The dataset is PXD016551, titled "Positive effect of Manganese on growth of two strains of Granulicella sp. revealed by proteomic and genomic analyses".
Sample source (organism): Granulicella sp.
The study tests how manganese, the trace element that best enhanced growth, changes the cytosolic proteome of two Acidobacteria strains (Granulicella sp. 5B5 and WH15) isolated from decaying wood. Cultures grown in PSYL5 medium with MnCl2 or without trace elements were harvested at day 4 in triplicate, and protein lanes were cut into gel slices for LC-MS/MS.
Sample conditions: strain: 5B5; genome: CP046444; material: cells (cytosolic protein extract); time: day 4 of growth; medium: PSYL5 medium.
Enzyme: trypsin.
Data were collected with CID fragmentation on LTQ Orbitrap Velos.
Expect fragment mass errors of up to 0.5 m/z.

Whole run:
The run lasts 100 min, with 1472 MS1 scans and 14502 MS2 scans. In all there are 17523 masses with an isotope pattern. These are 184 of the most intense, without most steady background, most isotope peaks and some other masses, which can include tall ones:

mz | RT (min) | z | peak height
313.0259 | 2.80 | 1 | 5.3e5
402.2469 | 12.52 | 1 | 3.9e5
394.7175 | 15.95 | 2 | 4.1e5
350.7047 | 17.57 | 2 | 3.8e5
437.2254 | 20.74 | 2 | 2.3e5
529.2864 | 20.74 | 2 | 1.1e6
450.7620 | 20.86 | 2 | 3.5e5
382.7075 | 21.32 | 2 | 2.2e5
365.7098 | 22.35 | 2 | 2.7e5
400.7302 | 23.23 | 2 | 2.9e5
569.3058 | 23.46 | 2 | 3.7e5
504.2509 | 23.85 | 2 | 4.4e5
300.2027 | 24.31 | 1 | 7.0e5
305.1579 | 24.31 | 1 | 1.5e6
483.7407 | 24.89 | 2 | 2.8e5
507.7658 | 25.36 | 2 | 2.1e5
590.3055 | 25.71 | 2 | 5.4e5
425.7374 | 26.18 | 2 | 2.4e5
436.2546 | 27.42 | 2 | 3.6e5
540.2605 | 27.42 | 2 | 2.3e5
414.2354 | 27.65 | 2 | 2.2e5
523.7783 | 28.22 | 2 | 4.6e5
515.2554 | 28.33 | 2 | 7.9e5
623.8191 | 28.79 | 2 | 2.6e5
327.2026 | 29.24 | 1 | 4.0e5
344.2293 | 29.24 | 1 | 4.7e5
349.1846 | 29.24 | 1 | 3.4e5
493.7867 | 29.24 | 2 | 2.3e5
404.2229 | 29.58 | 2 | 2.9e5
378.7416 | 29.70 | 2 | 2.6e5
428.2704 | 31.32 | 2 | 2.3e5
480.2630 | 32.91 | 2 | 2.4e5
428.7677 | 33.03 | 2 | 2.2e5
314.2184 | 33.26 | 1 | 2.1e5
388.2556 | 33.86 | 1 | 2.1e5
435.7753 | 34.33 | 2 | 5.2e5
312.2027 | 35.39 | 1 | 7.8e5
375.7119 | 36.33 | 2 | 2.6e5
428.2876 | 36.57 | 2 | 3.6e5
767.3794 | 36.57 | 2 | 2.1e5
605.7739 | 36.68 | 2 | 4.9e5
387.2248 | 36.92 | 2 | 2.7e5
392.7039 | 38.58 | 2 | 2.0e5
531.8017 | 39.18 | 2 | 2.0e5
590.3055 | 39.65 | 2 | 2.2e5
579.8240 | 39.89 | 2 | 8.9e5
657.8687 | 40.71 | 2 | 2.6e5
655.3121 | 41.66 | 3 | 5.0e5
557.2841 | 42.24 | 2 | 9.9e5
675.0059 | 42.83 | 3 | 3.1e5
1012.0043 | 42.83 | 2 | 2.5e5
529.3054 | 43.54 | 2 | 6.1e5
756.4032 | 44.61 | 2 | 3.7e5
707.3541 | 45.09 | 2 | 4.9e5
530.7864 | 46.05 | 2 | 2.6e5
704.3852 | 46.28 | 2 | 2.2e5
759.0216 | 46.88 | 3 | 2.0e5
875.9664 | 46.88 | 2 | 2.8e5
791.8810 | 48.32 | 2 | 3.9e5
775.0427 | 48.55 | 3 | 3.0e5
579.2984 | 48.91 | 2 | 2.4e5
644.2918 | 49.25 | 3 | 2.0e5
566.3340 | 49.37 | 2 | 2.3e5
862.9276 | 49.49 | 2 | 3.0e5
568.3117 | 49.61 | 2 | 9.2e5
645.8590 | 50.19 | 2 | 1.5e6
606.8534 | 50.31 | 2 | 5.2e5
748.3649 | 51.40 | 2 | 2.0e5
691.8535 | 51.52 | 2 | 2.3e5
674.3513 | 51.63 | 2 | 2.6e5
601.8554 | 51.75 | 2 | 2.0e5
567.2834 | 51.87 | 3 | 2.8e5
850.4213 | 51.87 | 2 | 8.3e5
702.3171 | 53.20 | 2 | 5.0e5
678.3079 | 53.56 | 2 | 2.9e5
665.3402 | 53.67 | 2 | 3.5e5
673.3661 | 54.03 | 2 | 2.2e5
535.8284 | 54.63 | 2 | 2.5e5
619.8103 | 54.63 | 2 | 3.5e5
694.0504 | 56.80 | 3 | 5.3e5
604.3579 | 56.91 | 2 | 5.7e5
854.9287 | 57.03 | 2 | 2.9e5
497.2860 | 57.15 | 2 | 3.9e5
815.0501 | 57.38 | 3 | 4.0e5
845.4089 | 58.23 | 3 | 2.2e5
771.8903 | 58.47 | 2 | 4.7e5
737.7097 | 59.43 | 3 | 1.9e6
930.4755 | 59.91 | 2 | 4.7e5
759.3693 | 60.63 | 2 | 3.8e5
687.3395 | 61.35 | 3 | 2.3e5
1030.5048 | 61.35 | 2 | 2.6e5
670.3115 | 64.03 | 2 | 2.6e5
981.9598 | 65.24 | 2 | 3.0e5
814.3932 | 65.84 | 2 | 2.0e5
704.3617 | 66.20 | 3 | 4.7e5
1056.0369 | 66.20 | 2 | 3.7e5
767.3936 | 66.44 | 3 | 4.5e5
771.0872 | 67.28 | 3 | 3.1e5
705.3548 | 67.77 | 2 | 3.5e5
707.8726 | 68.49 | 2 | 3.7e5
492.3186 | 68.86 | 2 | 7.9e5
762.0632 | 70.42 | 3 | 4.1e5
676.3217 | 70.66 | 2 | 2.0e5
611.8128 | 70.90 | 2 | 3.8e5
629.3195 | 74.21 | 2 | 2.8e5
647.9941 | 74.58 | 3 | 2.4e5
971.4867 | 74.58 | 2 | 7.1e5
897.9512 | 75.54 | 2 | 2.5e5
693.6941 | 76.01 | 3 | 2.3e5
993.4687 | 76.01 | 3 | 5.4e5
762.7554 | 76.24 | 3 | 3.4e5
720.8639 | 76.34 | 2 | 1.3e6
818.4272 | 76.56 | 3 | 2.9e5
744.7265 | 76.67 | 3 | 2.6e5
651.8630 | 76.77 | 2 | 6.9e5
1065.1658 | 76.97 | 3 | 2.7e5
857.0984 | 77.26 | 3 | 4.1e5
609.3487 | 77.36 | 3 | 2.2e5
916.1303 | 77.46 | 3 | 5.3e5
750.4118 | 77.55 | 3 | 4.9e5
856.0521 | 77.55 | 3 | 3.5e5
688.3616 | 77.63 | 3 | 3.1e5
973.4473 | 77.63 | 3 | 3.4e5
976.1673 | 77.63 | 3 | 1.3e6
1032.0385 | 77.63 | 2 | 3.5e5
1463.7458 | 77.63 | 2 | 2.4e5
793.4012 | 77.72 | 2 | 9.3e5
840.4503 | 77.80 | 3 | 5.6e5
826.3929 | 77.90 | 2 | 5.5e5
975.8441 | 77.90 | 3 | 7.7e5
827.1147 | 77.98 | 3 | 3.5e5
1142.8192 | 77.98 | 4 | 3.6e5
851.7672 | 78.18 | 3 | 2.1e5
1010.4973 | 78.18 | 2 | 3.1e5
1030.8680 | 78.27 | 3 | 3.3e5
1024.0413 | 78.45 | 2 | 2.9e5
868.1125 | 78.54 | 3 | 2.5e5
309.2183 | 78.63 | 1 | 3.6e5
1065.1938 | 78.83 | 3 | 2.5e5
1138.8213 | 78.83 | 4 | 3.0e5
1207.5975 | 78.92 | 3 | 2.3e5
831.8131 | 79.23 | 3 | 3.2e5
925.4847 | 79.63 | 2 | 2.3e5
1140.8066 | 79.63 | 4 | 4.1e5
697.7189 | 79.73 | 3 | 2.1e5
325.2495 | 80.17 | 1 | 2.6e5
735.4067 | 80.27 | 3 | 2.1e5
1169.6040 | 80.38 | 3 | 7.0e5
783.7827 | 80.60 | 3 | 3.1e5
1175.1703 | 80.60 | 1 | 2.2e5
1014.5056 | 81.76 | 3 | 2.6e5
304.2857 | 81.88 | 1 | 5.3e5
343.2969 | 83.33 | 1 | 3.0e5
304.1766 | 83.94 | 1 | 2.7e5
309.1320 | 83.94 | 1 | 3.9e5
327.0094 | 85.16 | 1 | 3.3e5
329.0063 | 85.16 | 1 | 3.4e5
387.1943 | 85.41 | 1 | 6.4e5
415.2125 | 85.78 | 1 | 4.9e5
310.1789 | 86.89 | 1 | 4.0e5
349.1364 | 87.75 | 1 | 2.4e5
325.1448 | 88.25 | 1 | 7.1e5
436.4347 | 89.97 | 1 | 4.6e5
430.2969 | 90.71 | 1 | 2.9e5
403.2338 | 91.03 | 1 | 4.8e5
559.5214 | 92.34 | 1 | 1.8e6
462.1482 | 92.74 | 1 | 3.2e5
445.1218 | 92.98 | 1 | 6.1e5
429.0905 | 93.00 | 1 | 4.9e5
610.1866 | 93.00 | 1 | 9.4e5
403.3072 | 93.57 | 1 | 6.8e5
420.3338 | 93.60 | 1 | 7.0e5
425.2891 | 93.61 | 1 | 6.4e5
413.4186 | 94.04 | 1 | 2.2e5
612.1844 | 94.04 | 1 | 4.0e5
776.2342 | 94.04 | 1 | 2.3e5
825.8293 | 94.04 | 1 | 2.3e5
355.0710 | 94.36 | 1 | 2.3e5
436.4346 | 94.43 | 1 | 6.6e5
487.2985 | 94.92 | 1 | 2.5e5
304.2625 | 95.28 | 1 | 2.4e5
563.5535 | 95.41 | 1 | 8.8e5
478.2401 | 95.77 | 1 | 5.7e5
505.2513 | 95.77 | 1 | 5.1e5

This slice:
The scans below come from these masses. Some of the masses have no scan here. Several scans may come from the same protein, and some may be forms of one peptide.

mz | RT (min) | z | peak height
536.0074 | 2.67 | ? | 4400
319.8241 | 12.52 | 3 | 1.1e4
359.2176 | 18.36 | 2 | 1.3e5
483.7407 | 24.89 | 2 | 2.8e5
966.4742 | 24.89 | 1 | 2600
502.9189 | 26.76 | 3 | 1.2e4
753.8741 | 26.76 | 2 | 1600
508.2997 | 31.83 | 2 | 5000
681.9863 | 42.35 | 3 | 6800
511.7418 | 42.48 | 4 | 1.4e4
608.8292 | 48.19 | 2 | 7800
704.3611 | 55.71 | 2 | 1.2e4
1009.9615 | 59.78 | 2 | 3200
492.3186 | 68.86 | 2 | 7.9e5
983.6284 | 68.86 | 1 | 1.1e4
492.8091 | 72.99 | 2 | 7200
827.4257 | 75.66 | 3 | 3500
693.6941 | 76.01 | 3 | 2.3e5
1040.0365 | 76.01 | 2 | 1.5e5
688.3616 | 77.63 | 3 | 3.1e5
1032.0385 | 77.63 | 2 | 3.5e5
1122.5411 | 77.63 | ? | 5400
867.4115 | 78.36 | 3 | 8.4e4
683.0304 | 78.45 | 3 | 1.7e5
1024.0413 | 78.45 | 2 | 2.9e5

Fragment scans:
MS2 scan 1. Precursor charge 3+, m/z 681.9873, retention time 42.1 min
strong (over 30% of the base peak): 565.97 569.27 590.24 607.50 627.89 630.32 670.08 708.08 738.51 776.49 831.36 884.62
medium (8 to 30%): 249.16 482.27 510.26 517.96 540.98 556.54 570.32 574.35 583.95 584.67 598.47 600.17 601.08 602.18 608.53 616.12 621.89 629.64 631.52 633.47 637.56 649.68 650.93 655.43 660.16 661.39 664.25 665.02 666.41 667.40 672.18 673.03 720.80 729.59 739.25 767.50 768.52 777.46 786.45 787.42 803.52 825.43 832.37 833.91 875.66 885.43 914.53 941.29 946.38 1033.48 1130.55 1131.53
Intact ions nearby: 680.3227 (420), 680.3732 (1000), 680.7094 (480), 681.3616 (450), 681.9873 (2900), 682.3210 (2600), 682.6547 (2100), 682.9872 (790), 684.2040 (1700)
Candidate: YLTDHGVKPSDFN[+0.9840]SYGSR, 98%
Marked peaks: 249.16 (a_2), 482.27 (y_4), 540.98 (b_10-H2O(2+)), 565.97 (y_10(2+)), 569.27 (y_5), 570.32 (y_5 13C), 590.24 (y_16(3+)), 598.47 (b_11-H2O(2+)), 607.50 (b_11(2+)), 627.89 (y_17(3+)), 630.32 (b_5), 631.52 (b_5 13C), 708.08 (y_13(2+)), 738.51 (b_13(2+)), 776.49 (y_14(2+)), 786.45 (b_7), 787.42 (b_7 13C), 831.36 (y_7), 832.37 (y_7 13C), 833.91 (y_15(2+)), 884.62 (y_16(2+)), 914.53 (b_8), 941.29 (y_17(2+)), 946.38 (y_8), 1033.48 (y_9), 1130.55 (y_10), 1131.53 (y_10 13C)

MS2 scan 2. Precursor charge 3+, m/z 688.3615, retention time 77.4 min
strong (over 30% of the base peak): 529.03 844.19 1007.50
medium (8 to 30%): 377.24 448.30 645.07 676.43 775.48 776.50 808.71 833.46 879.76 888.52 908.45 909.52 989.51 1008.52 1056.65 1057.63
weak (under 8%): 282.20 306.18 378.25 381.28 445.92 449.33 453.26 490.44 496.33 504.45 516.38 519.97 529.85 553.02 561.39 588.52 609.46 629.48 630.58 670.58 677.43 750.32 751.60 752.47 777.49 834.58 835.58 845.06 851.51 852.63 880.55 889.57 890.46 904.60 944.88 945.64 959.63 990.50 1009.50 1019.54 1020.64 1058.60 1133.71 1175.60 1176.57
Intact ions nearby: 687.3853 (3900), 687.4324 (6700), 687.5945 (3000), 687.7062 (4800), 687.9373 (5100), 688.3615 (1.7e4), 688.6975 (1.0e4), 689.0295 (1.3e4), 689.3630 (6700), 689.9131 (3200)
Candidate: VLM[+15.9949]QDFTGVPAIVDLAAMR, 99%
Marked peaks: 306.18 (y_2), 377.24 (y_3), 378.25 (y_3 13C), 448.30 (y_4), 449.33 (y_4 13C), 504.45 (b_9(2+)), 529.03 (y_10(2+)), 553.02 (b_10(2+)), 561.39 (y_5), 588.52 (b_11(2+)), 645.07 (b_12(2+)), 676.43 (y_6), 677.43 (y_6 13C), 750.32 (b_6), 775.48 (y_7), 776.50 (y_7 13C), 808.71 (b_15(2+)), 833.46 (b_7-H2O), 844.19 (b_16(2+)), 851.51 (b_7), 852.63 (y_16(2+)), 879.76 (b_17(2+)), 888.52 (y_8), 889.57 (y_8 13C), 908.45 (b_8), 909.52 (b_8 13C), 959.63 (y_9), 989.51 (b_9-H2O), 1007.50 (b_9), 1008.52 (b_9 13C), 1056.65 (y_10), 1057.63 (y_10 13C), 1175.60 (b_11), 1176.57 (b_11 13C)

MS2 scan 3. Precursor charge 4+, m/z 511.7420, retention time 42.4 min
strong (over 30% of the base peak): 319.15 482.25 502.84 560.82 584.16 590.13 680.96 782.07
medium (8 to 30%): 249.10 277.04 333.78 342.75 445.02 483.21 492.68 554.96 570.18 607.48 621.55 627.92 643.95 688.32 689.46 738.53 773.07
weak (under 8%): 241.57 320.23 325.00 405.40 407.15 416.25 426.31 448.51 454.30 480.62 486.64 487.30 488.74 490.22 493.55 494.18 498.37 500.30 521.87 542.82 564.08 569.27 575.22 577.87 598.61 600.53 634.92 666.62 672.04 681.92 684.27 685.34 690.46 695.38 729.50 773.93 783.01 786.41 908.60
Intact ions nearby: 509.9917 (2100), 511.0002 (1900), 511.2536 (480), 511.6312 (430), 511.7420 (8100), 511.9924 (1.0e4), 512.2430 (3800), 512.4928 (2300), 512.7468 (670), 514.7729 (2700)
The same neutral mass as scan 1, in a different charge state and at about the same time. Shared peaks include scan 1's b_7, b_11(2+), b_13(2+), y_4, y_5, y_16(3+) and y_17(3+).
Candidate: YLTDHGVKPSDFN[+0.9840]SYGSR, 98%
Marked peaks: 249.10 (a_2), 277.04 (b_2), 319.15 (y_3), 342.75 (y_6(2+)), 482.25 (y_4), 483.21 (y_4 13C), 492.68 (b_13(3+)), 569.27 (y_5), 590.13 (y_16(3+)), 607.48 (b_11(2+)), 627.92 (y_17(3+)), 680.96 (b_12(2+)), 684.27 (y_6), 685.34 (y_6 13C), 738.53 (b_13(2+)), 773.07 (b_14-H2O(2+)), 782.07 (b_14(2+)), 786.41 (b_7)

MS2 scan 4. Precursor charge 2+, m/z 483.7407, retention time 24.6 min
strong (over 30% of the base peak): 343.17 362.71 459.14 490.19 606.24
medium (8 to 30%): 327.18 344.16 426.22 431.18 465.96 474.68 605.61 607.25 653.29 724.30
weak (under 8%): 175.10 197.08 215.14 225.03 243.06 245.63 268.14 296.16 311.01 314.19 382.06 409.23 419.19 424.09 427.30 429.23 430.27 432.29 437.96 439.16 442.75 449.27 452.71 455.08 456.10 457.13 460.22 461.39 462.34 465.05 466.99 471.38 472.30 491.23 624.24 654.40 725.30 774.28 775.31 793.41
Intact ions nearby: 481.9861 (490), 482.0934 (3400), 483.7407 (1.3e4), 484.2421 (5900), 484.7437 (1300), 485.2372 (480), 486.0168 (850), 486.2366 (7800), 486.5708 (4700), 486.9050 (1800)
Candidate: EIAYM[+15.9949]PAR, 95%
Marked peaks: 175.10 (y_1), 215.14 (a_2), 225.03 (b_2-H2O), 243.06 (b_2), 296.16 (b_3-H2O), 327.18 (y_5(2+)), 343.17 (y_3), 362.71 (y_6(2+)), 459.14 (b_4-H2O), 460.22 (b_4-H2O 13C), 474.68 (precursor-H2O(2+)), 490.19 (y_4), 491.23 (y_4 13C), 606.24 (b_5-H2O), 607.25 (b_5-H2O 13C), 624.24 (b_5), 653.29 (y_5), 654.40 (y_5 13C), 724.30 (y_6), 725.30 (y_6 13C), 774.28 (b_7-H2O), 775.31 (b_7-H2O 13C)

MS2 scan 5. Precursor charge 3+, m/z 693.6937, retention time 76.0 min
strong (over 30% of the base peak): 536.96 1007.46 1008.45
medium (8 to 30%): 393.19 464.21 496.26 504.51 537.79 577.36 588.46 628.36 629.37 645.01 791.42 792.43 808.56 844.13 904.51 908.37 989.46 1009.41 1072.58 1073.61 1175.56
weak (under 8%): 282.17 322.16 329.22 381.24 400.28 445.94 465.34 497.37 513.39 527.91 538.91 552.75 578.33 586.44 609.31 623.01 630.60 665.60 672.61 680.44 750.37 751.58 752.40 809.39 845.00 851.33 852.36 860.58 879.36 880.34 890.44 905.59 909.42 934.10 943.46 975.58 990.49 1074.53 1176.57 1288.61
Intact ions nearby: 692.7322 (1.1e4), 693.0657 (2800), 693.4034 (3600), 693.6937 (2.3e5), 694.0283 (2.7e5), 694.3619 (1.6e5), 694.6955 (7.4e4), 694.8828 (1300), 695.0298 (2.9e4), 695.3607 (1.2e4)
Relative to scan 2, this peptide measures about 16.00 Da heavier. Shared peaks include scan 2's b_9, b_9(2+), b_10(2+), b_11, b_11(2+), b_12(2+), b_15(2+) and b_16(2+). Shifted by that mass: that scan's y_2 to 322.16, y_3 to 393.19, y_4 to 464.21, y_5 to 577.36, y_7 to 791.42.
Candidate: VLM[+15.9949]QDFTGVPAIVDLAAM[+15.9949]R, 99%
Marked peaks: 322.16 (y_2), 393.19 (y_3), 464.21 (y_4), 465.34 (y_4 13C), 504.51 (b_9(2+)), 536.96 (y_10(2+)), 552.75 (b_10(2+)), 577.36 (y_5), 578.33 (y_5 13C), 586.44 (y_11(2+)), 588.46 (b_11(2+)), 645.01 (b_12(2+)), 665.60 (y_13(2+)), 750.37 (b_6), 791.42 (y_7), 792.43 (y_7 13C), 808.56 (b_15(2+)), 844.13 (b_16(2+)), 851.33 (b_7), 852.36 (b_7 13C), 860.58 (y_16(2+)), 890.44 (b_8-H2O), 904.51 (y_8), 905.59 (y_8 13C), 908.37 (b_8), 909.42 (b_8 13C), 934.10 (y_17(2+)), 975.58 (y_9), 989.46 (b_9-H2O), 1007.46 (b_9), 1008.45 (b_9 13C), 1072.58 (y_10), 1073.61 (y_10 13C), 1175.56 (b_11), 1176.57 (b_11 13C), 1288.61 (b_12)

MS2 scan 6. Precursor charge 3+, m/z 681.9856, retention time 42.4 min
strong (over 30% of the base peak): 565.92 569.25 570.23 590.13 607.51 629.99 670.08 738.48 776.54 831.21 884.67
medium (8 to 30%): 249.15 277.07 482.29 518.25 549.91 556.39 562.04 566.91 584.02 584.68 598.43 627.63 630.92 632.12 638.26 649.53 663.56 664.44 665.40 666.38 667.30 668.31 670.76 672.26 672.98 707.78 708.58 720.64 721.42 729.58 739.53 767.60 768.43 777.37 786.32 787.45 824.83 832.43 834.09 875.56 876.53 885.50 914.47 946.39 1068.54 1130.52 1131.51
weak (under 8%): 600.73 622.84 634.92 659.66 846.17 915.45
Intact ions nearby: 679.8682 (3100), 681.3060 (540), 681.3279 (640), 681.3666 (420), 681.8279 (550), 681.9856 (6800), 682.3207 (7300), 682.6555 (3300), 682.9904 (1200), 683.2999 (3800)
The same neutral mass as scan 3, in a different charge state and at about the same time. Recurring here: scan 3's b_2, b_7, b_11(2+), b_13(2+), y_4, y_5 and y_16(3+).
Candidate: YLTDHGVKPSDFN[+0.9840]SYGSR, 98%
Marked peaks: 249.15 (a_2), 277.07 (b_2), 482.29 (y_4), 549.91 (b_10(2+)), 565.92 (y_10(2+)), 569.25 (y_5), 570.23 (y_5 13C), 590.13 (y_16(3+)), 598.43 (b_11-H2O(2+)), 607.51 (b_11(2+)), 629.99 (y_11(2+)), 707.78 (y_13(2+)), 738.48 (b_13(2+)), 776.54 (y_14(2+)), 786.32 (b_7), 787.45 (b_7 13C), 831.21 (y_7), 834.09 (y_15(2+)), 884.67 (y_16(2+)), 914.47 (b_8), 915.45 (b_8 13C), 946.39 (y_8), 1130.52 (y_10), 1131.51 (y_10 13C)

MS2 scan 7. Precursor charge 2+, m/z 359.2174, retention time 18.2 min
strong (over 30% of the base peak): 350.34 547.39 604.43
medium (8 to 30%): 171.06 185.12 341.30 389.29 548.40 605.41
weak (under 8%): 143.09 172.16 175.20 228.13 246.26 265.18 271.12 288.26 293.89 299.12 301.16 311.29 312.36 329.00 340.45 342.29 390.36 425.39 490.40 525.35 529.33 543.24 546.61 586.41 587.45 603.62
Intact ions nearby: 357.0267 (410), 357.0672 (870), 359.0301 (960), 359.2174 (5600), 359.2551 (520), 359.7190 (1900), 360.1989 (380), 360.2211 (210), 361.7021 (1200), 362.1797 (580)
Candidate: IGGTTLR, 50%; LGGTTIR, 50%
The I/L forms fit the peaks equally well.
Marked peaks (top candidate): 143.09 (a_2), 171.06 (b_2), 175.20 (y_1), 228.13 (b_3), 288.26 (y_2), 311.29 (b_4-H2O), 350.34 (precursor-H2O(2+)), 389.29 (y_3), 390.36 (y_3 13C), 490.40 (y_4), 529.33 (y_5-H2O), 547.39 (y_5), 548.40 (y_5 13C), 586.41 (y_6-H2O), 604.43 (y_6), 605.41 (y_6 13C)

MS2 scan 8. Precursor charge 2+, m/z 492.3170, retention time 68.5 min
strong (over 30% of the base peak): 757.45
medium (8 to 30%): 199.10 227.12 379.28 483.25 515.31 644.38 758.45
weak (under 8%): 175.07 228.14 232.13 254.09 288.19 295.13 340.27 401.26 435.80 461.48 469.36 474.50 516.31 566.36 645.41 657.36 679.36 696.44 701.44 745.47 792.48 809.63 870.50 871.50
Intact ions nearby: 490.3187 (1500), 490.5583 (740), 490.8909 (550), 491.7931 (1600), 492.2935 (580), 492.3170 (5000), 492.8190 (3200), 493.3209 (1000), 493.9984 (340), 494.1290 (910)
Candidate: ILLENLLR, 99%
Marked peaks: 175.07 (y_1), 199.10 (a_2), 227.12 (b_2), 288.19 (y_2), 340.27 (b_3), 379.28 (y_6(2+)), 401.26 (y_3), 435.80 (y_7(2+)), 469.36 (b_4), 483.25 (precursor-H2O(2+)), 515.31 (y_4), 516.31 (y_4 13C), 566.36 (b_5-NH3), 644.38 (y_5), 645.41 (y_5 13C), 679.36 (b_6-NH3), 696.44 (b_6), 757.45 (y_6), 758.45 (y_6 13C), 792.48 (b_7-NH3), 870.50 (y_7), 871.50 (y_7 13C)

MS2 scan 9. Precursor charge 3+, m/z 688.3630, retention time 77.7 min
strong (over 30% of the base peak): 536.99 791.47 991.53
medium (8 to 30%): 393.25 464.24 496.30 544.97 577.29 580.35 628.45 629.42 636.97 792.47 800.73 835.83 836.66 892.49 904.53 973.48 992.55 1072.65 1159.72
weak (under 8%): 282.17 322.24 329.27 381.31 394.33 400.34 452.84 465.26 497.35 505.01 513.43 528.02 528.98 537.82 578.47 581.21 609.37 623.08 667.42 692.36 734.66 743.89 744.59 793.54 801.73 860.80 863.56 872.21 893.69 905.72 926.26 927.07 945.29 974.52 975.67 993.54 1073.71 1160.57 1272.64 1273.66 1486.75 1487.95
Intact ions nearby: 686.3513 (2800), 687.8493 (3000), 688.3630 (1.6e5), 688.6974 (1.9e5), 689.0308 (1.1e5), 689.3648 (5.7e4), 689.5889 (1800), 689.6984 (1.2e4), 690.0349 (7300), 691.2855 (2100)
Relative to scan 5, this peptide measures about 15.99 Da lighter. Recurring here: scan 5's y_3, y_4, y_5, y_7, y_8, y_9, y_10 and y_10(2+). Shifted by that mass, divided by the ion's charge: that scan's b_8 to 892.49, b_9 to 991.53, b_9(2+) to 496.30, b_10(2+) to 544.97, b_11 to 1159.72.
Candidate: VLMQDFTGVPAIVDLAAM[+15.9949]R, 99%
Marked peaks: 322.24 (y_2), 393.25 (y_3), 394.33 (y_3 13C), 452.84 (y_8(2+)), 464.24 (y_4), 465.26 (y_4 13C), 496.30 (b_9(2+)), 536.99 (y_10(2+)), 544.97 (b_10(2+)), 577.29 (y_5), 578.47 (y_5 13C), 580.35 (b_11(2+)), 636.97 (b_12(2+)), 692.36 (y_6), 743.89 (b_14(2+)), 791.47 (y_7), 792.47 (y_7 13C), 800.73 (b_15(2+)), 835.83 (b_16(2+)), 892.49 (b_8), 893.69 (b_8 13C), 904.53 (y_8), 905.72 (y_8 13C), 926.26 (y_17(2+)), 945.29 (b_18(2+)), 973.48 (b_9-H2O or y_18-H2O(2+)), 975.67 (y_9), 991.53 (b_9), 992.55 (b_9 13C), 1072.65 (y_10), 1073.71 (y_10 13C), 1159.72 (b_11), 1160.57 (b_11 13C), 1272.64 (b_12), 1273.66 (b_12 13C), 1486.75 (b_14)

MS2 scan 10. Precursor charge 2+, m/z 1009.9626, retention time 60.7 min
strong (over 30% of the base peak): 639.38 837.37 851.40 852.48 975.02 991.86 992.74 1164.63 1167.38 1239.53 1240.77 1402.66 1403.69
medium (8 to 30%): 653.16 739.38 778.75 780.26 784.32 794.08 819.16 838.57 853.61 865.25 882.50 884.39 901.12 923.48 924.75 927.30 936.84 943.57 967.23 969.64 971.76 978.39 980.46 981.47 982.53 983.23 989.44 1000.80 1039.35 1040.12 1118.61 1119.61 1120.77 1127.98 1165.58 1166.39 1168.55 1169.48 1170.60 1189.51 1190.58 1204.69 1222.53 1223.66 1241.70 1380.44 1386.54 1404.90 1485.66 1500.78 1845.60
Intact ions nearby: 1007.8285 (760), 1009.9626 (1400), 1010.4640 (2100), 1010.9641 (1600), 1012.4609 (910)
Candidate: FPSGE[+14.0157]TYGWEPDSTYIR, 35%
Marked peaks: 639.38 (y_5), 851.40 (y_7), 852.48 (y_7 13C), 980.46 (y_8), 1000.80 (precursor-H2O(2+)), 1039.35 (b_9), 1223.66 (y_10), 1380.44 (b_12), 1386.54 (y_11)

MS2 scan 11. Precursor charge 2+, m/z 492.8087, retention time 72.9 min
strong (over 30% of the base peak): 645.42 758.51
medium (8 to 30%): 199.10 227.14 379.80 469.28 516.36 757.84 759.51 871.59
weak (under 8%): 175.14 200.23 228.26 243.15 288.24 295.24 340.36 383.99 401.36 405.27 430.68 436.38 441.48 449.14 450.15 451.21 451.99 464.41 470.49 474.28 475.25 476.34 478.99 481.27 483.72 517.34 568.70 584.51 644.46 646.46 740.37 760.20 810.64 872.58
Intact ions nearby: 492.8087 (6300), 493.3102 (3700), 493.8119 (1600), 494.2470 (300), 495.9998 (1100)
Relative to scan 8, the neutral mass is about 0.98 Da heavier. Recurring here: scan 8's b_2, b_3, b_4 and y_3.
Candidate: ILLEN[+0.9840]LLR, 99%
Marked peaks: 199.10 (a_2), 227.14 (b_2), 340.36 (b_3), 379.80 (y_6(2+)), 401.36 (y_3), 436.38 (y_7(2+)), 469.28 (b_4), 516.36 (y_4), 517.34 (y_4 13C), 584.51 (b_5), 645.42 (y_5), 646.46 (y_5 13C), 758.51 (y_6), 759.51 (y_6 13C), 871.59 (y_7), 872.58 (y_7 13C)

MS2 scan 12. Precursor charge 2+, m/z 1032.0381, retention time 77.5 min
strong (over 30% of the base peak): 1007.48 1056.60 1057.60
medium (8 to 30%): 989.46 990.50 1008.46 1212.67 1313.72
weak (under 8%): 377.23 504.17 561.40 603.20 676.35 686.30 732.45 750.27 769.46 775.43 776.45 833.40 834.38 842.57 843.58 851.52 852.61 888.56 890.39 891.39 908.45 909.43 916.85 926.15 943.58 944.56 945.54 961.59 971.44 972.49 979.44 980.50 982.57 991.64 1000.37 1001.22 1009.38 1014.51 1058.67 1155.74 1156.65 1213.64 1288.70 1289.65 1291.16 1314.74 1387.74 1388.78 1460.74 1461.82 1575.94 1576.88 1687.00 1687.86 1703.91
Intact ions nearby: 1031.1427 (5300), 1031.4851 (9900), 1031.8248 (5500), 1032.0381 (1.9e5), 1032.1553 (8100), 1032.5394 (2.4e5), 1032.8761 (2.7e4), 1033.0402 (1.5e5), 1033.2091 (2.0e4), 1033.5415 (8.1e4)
The same neutral mass as scan 2, in a different charge state and at about the same time. The peaks in common include scan 2's b_8, b_9, y_3, y_5, y_6, y_7, y_8 and y_10.
Candidate: VLM[+15.9949]QDFTGVPAIVDLAAMR, 99%
Marked peaks: 377.23 (y_3), 561.40 (y_5), 603.20 (b_5), 676.35 (y_6), 750.27 (b_6), 775.43 (y_7), 776.45 (y_7 13C), 833.40 (b_7-H2O), 851.52 (b_7), 852.61 (b_7 13C), 888.56 (y_8), 908.45 (b_8), 909.43 (b_8 13C), 926.15 (y_17(2+)), 979.44 (a_9), 989.46 (b_9-H2O), 1007.48 (b_9), 1008.46 (b_9 13C), 1056.60 (y_10), 1057.60 (y_10 13C), 1155.74 (y_11), 1156.65 (y_11 13C), 1212.67 (y_12), 1213.64 (y_12 13C), 1288.70 (b_12), 1289.65 (b_12 13C), 1313.72 (y_13), 1314.74 (y_13 13C), 1387.74 (b_13), 1388.78 (b_13 13C), 1460.74 (y_14), 1461.82 (y_14 13C)

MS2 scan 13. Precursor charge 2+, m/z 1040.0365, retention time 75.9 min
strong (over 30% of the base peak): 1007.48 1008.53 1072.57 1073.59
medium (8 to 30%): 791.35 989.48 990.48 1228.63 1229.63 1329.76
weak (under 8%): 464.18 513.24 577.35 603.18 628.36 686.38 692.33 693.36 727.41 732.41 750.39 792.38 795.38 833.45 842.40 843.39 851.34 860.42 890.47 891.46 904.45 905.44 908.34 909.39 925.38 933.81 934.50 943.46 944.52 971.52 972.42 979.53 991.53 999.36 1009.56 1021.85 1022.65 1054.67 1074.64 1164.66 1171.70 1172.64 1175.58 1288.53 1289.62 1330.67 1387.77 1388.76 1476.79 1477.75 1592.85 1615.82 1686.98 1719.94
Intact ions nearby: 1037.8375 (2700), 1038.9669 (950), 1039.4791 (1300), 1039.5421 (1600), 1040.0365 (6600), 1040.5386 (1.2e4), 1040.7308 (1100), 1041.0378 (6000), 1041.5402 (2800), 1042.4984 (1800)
The same neutral mass as scan 5, in a different charge state and at about the same time. Shared peaks include scan 5's b_9, b_11, b_12, y_4, y_5, y_7, y_8 and y_10.
Candidate: VLM[+15.9949]QDFTGVPAIVDLAAM[+15.9949]R, 99%
Marked peaks: 464.18 (y_4), 577.35 (y_5), 603.18 (b_5), 692.33 (y_6), 693.36 (y_6 13C), 750.39 (b_6), 791.35 (y_7), 792.38 (y_7 13C), 833.45 (b_7-H2O), 851.34 (b_7), 890.47 (b_8-H2O), 904.45 (y_8), 905.44 (y_8 13C), 908.34 (b_8), 909.39 (b_8 13C), 979.53 (a_9), 989.48 (b_9-H2O), 1007.48 (b_9), 1008.53 (b_9 13C), 1072.57 (y_10), 1073.59 (y_10 13C), 1171.70 (y_11), 1172.64 (y_11 13C), 1175.58 (b_11), 1228.63 (y_12), 1229.63 (y_12 13C), 1288.53 (b_12), 1289.62 (b_12 13C), 1329.76 (y_13), 1330.67 (y_13 13C), 1387.77 (b_13), 1388.76 (b_13 13C), 1476.79 (y_14), 1477.75 (y_14 13C), 1615.82 (b_15)

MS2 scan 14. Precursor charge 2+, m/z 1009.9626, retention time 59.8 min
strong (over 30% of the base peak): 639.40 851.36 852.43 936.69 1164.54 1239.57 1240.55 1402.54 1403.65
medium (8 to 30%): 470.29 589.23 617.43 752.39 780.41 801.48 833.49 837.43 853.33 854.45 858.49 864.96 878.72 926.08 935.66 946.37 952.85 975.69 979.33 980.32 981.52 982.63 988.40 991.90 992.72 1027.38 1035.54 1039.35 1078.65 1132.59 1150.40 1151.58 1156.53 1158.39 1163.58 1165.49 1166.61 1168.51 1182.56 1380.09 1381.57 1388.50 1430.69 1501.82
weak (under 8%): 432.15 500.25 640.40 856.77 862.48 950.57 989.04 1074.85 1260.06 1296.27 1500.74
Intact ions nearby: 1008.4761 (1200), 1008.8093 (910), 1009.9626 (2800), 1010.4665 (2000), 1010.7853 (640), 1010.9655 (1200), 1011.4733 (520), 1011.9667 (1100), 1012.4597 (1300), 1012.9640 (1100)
Candidate: none found

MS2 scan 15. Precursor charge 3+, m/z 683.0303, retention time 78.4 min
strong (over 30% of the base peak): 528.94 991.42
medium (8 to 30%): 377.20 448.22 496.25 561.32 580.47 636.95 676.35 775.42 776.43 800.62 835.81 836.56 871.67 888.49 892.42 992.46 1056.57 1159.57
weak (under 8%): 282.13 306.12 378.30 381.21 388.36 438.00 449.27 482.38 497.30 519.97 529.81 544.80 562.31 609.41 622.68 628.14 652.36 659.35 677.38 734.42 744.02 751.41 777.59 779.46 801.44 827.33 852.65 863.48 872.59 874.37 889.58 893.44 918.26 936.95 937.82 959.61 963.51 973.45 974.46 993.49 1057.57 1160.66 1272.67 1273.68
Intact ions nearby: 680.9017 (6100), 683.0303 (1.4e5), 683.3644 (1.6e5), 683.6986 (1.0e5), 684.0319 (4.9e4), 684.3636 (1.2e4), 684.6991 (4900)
Relative to scan 12, this peptide measures about 15.99 Da lighter. The peaks in common include that scan's y_3, y_5, y_6, y_7, y_8 and y_10. Shifted by that mass, divided by the ion's charge: that scan's b_6 to 734.42, b_8 to 892.42, b_9 to 991.42, b_12 to 1272.67, y_17(2+) to 918.26.
Candidate: VLMQDFTGVPAIVDLAAMR, 99%
Marked peaks: 306.12 (y_2), 377.20 (y_3), 378.30 (y_3 13C), 448.22 (y_4), 449.27 (y_4 13C), 496.25 (b_9(2+)), 528.94 (y_10(2+)), 544.80 (b_10(2+)), 561.32 (y_5), 562.31 (y_5 13C), 580.47 (b_11(2+)), 636.95 (b_12(2+)), 676.35 (y_6), 677.38 (y_6 13C), 734.42 (b_6), 744.02 (b_14(2+)), 775.42 (y_7), 776.43 (y_7 13C), 779.46 (y_15-H2O(2+)), 800.62 (b_15(2+)), 835.81 (b_16(2+)), 871.67 (b_17(2+)), 874.37 (b_8-H2O), 888.49 (y_8), 889.58 (y_8 13C), 892.42 (b_8), 893.44 (b_8 13C), 918.26 (y_17(2+)), 936.95 (b_18(2+)), 959.61 (y_9), 973.45 (b_9-H2O), 991.42 (b_9), 992.46 (b_9 13C), 1056.57 (y_10), 1057.57 (y_10 13C), 1159.57 (b_11), 1160.66 (b_11 13C), 1272.67 (b_12), 1273.68 (b_12 13C)

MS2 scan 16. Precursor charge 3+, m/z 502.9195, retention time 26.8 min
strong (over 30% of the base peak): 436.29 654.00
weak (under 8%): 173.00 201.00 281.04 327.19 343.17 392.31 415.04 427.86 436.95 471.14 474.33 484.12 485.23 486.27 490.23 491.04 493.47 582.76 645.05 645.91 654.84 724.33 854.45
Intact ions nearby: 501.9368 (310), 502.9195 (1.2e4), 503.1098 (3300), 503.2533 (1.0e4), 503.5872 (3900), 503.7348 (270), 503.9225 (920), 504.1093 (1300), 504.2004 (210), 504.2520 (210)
Compared with scan 4, the neutral mass is about 540.27 Da heavier. The peaks in common include scan 4's y_3, y_4 and y_6.
Candidate: AEPSREIAYM[+15.9949]PAR, 90%
Marked peaks: 173.00 (a_2), 201.00 (b_2), 343.17 (y_3), 427.86 (b_8(2+)), 436.29 (y_11(3+)), 490.23 (y_4), 582.76 (b_10(2+)), 654.00 (y_11(2+)), 724.33 (y_6), 854.45 (b_8)

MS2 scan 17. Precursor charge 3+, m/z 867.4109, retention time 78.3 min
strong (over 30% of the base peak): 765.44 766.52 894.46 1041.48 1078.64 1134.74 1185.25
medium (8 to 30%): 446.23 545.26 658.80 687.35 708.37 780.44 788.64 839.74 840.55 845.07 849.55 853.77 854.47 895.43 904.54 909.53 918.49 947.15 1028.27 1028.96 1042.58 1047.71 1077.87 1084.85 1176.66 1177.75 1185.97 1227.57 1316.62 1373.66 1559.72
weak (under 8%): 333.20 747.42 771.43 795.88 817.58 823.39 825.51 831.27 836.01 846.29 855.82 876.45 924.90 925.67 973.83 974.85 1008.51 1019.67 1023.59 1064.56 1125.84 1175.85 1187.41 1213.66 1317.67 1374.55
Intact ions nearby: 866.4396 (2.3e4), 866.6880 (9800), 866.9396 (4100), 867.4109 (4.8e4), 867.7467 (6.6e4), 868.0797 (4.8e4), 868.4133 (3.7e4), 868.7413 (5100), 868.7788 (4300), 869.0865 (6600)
Candidate: VM[+15.9949]EMLSEHTLEGWFEGYVLTGR, 50%; VMEM[+15.9949]LSEHTLEGWFEGYVLTGR, 50%
Same sequence; the site is what is uncertain.
Marked peaks (top candidate): 333.20 (y_3), 446.23 (y_4), 545.26 (y_5), 658.80 (b_11(2+)), 687.35 (b_12(2+)), 708.37 (y_6), 747.42 (y_7-H2O), 765.44 (y_7), 771.43 (b_13-H2O(2+)), 780.44 (b_13(2+)), 845.07 (b_14-H2O(2+)), 853.77 (b_14(2+)), 876.45 (y_8-H2O), 894.46 (y_8), 895.43 (y_8 13C), 909.53 (b_15-H2O(2+)), 918.49 (b_15(2+)), 947.15 (b_16(2+)), 1023.59 (y_9-H2O), 1028.27 (b_17(2+)), 1041.48 (y_9), 1042.58 (y_9 13C), 1047.71 (y_18(2+)), 1077.87 (b_18(2+)), 1134.74 (b_19(2+)), 1177.75 (y_20(2+)), 1185.25 (b_20(2+)), 1187.41 (b_10), 1213.66 (b_21(2+)), 1227.57 (y_10), 1316.62 (b_11), 1317.67 (b_11 13C), 1373.66 (b_12), 1374.55 (b_12 13C), 1559.72 (b_13)

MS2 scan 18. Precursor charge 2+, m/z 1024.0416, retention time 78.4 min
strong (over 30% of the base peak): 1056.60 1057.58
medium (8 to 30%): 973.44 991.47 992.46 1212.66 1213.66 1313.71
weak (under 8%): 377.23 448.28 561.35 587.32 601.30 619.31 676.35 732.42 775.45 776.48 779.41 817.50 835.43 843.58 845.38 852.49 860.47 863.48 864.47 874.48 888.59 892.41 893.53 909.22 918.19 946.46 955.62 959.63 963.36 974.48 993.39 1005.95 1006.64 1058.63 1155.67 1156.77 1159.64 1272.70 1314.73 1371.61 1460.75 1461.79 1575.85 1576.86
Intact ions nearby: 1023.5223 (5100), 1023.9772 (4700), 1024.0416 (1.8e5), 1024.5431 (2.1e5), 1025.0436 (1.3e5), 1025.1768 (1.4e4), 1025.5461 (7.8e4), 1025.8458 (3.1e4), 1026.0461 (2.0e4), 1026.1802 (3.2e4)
The same neutral mass as scan 15, in a different charge state and at about the same time. Recurring here: scan 15's b_12, y_3, y_4, y_5, y_6, y_7, y_10 and y_17(2+).
Candidate: VLMQDFTGVPAIVDLAAMR, 99%
Marked peaks: 377.23 (y_3), 448.28 (y_4), 561.35 (y_5), 676.35 (y_6), 775.45 (y_7), 776.48 (y_7 13C), 817.50 (b_7-H2O), 892.41 (b_8), 893.53 (b_8 13C), 918.19 (y_17(2+)), 973.44 (b_9-H2O), 991.47 (b_9), 992.46 (b_9 13C), 1056.60 (y_10), 1057.58 (y_10 13C), 1155.67 (y_11), 1156.77 (y_11 13C), 1212.66 (y_12), 1213.66 (y_12 13C), 1272.70 (b_12), 1313.71 (y_13), 1314.73 (y_13 13C), 1460.75 (y_14), 1461.79 (y_14 13C), 1575.85 (y_15), 1576.86 (y_15 13C)

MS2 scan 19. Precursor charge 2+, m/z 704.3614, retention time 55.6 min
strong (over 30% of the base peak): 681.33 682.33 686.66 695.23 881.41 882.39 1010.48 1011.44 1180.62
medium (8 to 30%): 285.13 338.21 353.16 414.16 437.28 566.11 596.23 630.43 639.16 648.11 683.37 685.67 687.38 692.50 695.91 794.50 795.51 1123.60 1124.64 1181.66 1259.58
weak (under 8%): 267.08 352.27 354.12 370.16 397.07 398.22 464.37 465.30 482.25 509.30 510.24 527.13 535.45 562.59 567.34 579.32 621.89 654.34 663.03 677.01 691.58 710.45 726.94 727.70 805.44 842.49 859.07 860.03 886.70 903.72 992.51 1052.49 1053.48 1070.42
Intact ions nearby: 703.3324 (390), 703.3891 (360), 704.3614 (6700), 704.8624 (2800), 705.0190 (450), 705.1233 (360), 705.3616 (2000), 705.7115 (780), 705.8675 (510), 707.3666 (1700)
Candidate: no reliable match

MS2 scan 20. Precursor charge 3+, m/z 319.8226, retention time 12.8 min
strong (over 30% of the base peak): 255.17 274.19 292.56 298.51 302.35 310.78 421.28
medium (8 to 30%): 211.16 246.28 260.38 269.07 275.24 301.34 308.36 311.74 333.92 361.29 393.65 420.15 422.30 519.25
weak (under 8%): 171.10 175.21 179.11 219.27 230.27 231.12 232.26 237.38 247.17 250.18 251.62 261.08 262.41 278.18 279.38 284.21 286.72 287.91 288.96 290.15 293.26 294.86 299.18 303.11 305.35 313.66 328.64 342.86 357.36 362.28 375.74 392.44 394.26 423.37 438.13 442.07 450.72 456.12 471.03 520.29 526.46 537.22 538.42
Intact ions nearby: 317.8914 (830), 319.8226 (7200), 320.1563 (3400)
Candidate: GNHEVM[+15.9949]VR, 90%
Marked peaks: 175.21 (y_1), 269.07 (b_5(2+)), 274.19 (y_2), 333.92 (b_6-H2O(2+)), 393.65 (y_6(2+)), 421.28 (y_3), 422.30 (y_3 13C), 438.13 (b_4), 519.25 (b_5-H2O), 537.22 (b_5), 538.42 (b_5 13C)

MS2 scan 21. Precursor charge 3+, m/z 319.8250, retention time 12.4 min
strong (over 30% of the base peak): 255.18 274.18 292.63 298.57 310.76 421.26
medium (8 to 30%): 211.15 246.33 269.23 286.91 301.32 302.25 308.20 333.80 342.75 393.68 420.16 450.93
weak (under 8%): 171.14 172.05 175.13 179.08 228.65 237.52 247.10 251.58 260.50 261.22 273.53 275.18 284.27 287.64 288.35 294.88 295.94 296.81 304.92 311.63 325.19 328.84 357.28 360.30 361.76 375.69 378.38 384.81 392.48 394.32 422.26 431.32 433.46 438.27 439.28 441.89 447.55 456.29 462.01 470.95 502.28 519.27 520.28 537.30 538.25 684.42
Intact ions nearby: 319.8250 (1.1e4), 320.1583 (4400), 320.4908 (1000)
The same precursor as scan 20 and at about the same time. The peaks in common include that scan's b_4, b_5, b_5(2+), y_1, y_2, y_3 and y_6(2+).
Candidate: GNHEVM[+15.9949]VR, 99%
Marked peaks: 175.13 (y_1), 269.23 (b_5(2+)), 274.18 (y_2), 333.80 (b_6-H2O(2+)), 342.75 (b_6(2+)), 393.68 (y_6(2+)), 420.16 (b_4-H2O), 421.26 (y_3), 422.26 (y_3 13C), 438.27 (b_4), 439.28 (b_4 13C), 450.93 (y_7(2+)), 519.27 (b_5-H2O), 537.30 (b_5), 538.25 (b_5 13C)

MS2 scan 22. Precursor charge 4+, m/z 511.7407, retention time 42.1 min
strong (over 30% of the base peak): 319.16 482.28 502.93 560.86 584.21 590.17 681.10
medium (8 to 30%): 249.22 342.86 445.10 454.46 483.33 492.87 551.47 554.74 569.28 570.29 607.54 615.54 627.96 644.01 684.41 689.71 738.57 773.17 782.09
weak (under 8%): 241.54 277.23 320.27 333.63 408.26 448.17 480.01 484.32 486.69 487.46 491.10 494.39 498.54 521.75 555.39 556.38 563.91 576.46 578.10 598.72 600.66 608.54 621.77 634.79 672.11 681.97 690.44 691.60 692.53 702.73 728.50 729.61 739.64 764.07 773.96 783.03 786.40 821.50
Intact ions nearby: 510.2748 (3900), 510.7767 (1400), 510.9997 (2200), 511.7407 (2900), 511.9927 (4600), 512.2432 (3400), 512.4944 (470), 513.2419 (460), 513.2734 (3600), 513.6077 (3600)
Same neutral mass as scan 6, at another charge and at about the same time. Recurring here: that scan's b_2, b_7, b_11(2+), b_13(2+), y_4, y_5 and y_16(3+).
Candidate: YLTDHGVKPSDFN[+0.9840]SYGSR, 95%
Marked peaks: 249.22 (a_2), 277.23 (b_2), 319.16 (y_3), 342.86 (y_6(2+)), 454.46 (b_12(3+)), 482.28 (y_4), 483.33 (y_4 13C), 492.87 (b_13(3+)), 569.28 (y_5), 590.17 (y_16(3+)), 607.54 (b_11(2+)), 627.96 (y_17(3+)), 681.10 (b_12(2+)), 684.41 (y_6), 738.57 (b_13(2+)), 782.09 (b_14(2+)), 786.40 (b_7)

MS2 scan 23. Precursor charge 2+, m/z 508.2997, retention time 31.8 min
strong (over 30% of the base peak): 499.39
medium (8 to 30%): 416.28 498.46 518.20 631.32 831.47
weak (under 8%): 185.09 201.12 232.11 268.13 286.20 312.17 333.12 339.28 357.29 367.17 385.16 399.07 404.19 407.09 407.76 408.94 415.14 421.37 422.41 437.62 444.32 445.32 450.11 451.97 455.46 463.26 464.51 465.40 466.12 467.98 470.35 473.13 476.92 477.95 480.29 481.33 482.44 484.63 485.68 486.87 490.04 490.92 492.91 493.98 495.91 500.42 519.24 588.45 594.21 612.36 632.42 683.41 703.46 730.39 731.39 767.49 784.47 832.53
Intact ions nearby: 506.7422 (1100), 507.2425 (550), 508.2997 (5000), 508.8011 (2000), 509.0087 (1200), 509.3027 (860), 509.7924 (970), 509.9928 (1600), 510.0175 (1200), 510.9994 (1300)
Candidate: LATVINATGR, 99%
Marked peaks: 185.09 (b_2), 232.11 (y_2), 286.20 (b_3), 333.12 (y_3), 367.17 (b_4-H2O), 385.16 (b_4), 404.19 (y_4), 416.28 (y_8(2+)), 480.29 (b_5-H2O), 481.33 (b_5-H2O 13C), 498.46 (b_5), 499.39 (precursor-H2O(2+)), 518.20 (y_5), 519.24 (y_5 13C), 631.32 (y_6), 632.42 (y_6 13C), 730.39 (y_7), 731.39 (y_7 13C), 784.47 (b_8), 831.47 (y_8), 832.53 (y_8 13C)

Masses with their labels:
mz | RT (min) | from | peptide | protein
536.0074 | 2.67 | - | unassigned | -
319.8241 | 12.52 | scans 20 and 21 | GNHEVM[+15.9949]VR | Aconitate hydratase A (A0A4Q0T8Z7)
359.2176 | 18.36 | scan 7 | IGGTTLR (I or L uncertain) | Non-specific DNA-binding protein Dps / Iron-binding ferritin-like antioxidant protein / Ferroxidase (A0A4Q0T8T5)
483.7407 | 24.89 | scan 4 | EIAYM[+15.9949]PAR | Aconitate hydratase A (A0A4Q0T8Z7)
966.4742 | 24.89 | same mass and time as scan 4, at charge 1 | EIAYM[+15.9949]PAR | Aconitate hydratase A (A0A4Q0T8Z7)
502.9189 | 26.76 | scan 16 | AEPSREIAYM[+15.9949]PAR | Aconitate hydratase A (A0A4Q0T8Z7)
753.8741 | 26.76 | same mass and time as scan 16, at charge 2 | AEPSREIAYM[+15.9949]PAR | Aconitate hydratase A (A0A4Q0T8Z7)
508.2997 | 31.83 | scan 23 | LATVINATGR | rplJ
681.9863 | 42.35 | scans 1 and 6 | YLTDHGVKPSDFN[+0.9840]SYGSR | Aconitate hydratase A (A0A4Q0T8Z7)
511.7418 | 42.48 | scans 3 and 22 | YLTDHGVKPSDFN[+0.9840]SYGSR | Aconitate hydratase A (A0A4Q0T8Z7)
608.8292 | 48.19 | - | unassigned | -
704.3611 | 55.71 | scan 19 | unassigned | -
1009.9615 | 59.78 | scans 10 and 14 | FPSGE[+14.0157]TYGWEPDSTYIR (only a guess) | a variant or close relative of Aconitate hydratase A (A0A4Q0T8Z7), if the peptide is right
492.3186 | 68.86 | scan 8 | ILLENLLR | Aconitate hydratase A (A0A4Q0T8Z7)
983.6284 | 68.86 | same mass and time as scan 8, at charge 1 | ILLENLLR | Aconitate hydratase A (A0A4Q0T8Z7)
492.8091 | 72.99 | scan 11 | ILLEN[+0.9840]LLR | Aconitate hydratase A (A0A4Q0T8Z7)
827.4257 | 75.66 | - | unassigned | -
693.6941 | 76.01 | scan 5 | VLM[+15.9949]QDFTGVPAIVDLAAM[+15.9949]R | Aconitate hydratase A (A0A4Q0T8Z7)
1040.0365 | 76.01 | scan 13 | VLM[+15.9949]QDFTGVPAIVDLAAM[+15.9949]R | Aconitate hydratase A (A0A4Q0T8Z7)
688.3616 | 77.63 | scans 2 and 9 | VLMQDFTGVPAIVDLAAM[+15.9949]R | Aconitate hydratase A (A0A4Q0T8Z7)
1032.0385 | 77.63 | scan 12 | VLM[+15.9949]QDFTGVPAIVDLAAMR | Aconitate hydratase A (A0A4Q0T8Z7)
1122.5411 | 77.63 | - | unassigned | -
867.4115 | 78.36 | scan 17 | VM[+15.9949]EMLSEHTLEGWFEGYVLTGR (site uncertain) | Probable phosphoketolase (A0A4Q0SYZ3)
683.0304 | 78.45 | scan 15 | VLMQDFTGVPAIVDLAAMR | Aconitate hydratase A (A0A4Q0T8Z7)
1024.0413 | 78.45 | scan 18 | VLMQDFTGVPAIVDLAAMR | Aconitate hydratase A (A0A4Q0T8Z7)

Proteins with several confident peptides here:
- Scans 1, 2, 3, 4, 5, 6, 8, 9, 11, 12, 13, 15, 16, 18, 20, 21 and 22: 6 peptides of Aconitate hydratase A (GRAN_1958, A0A4Q0T8Z7, Granulicella sibirica). These scans cover residues 47-54, 76-107, 755-772 and 774-781 of its 965 residues. Scan 10 may belong here too.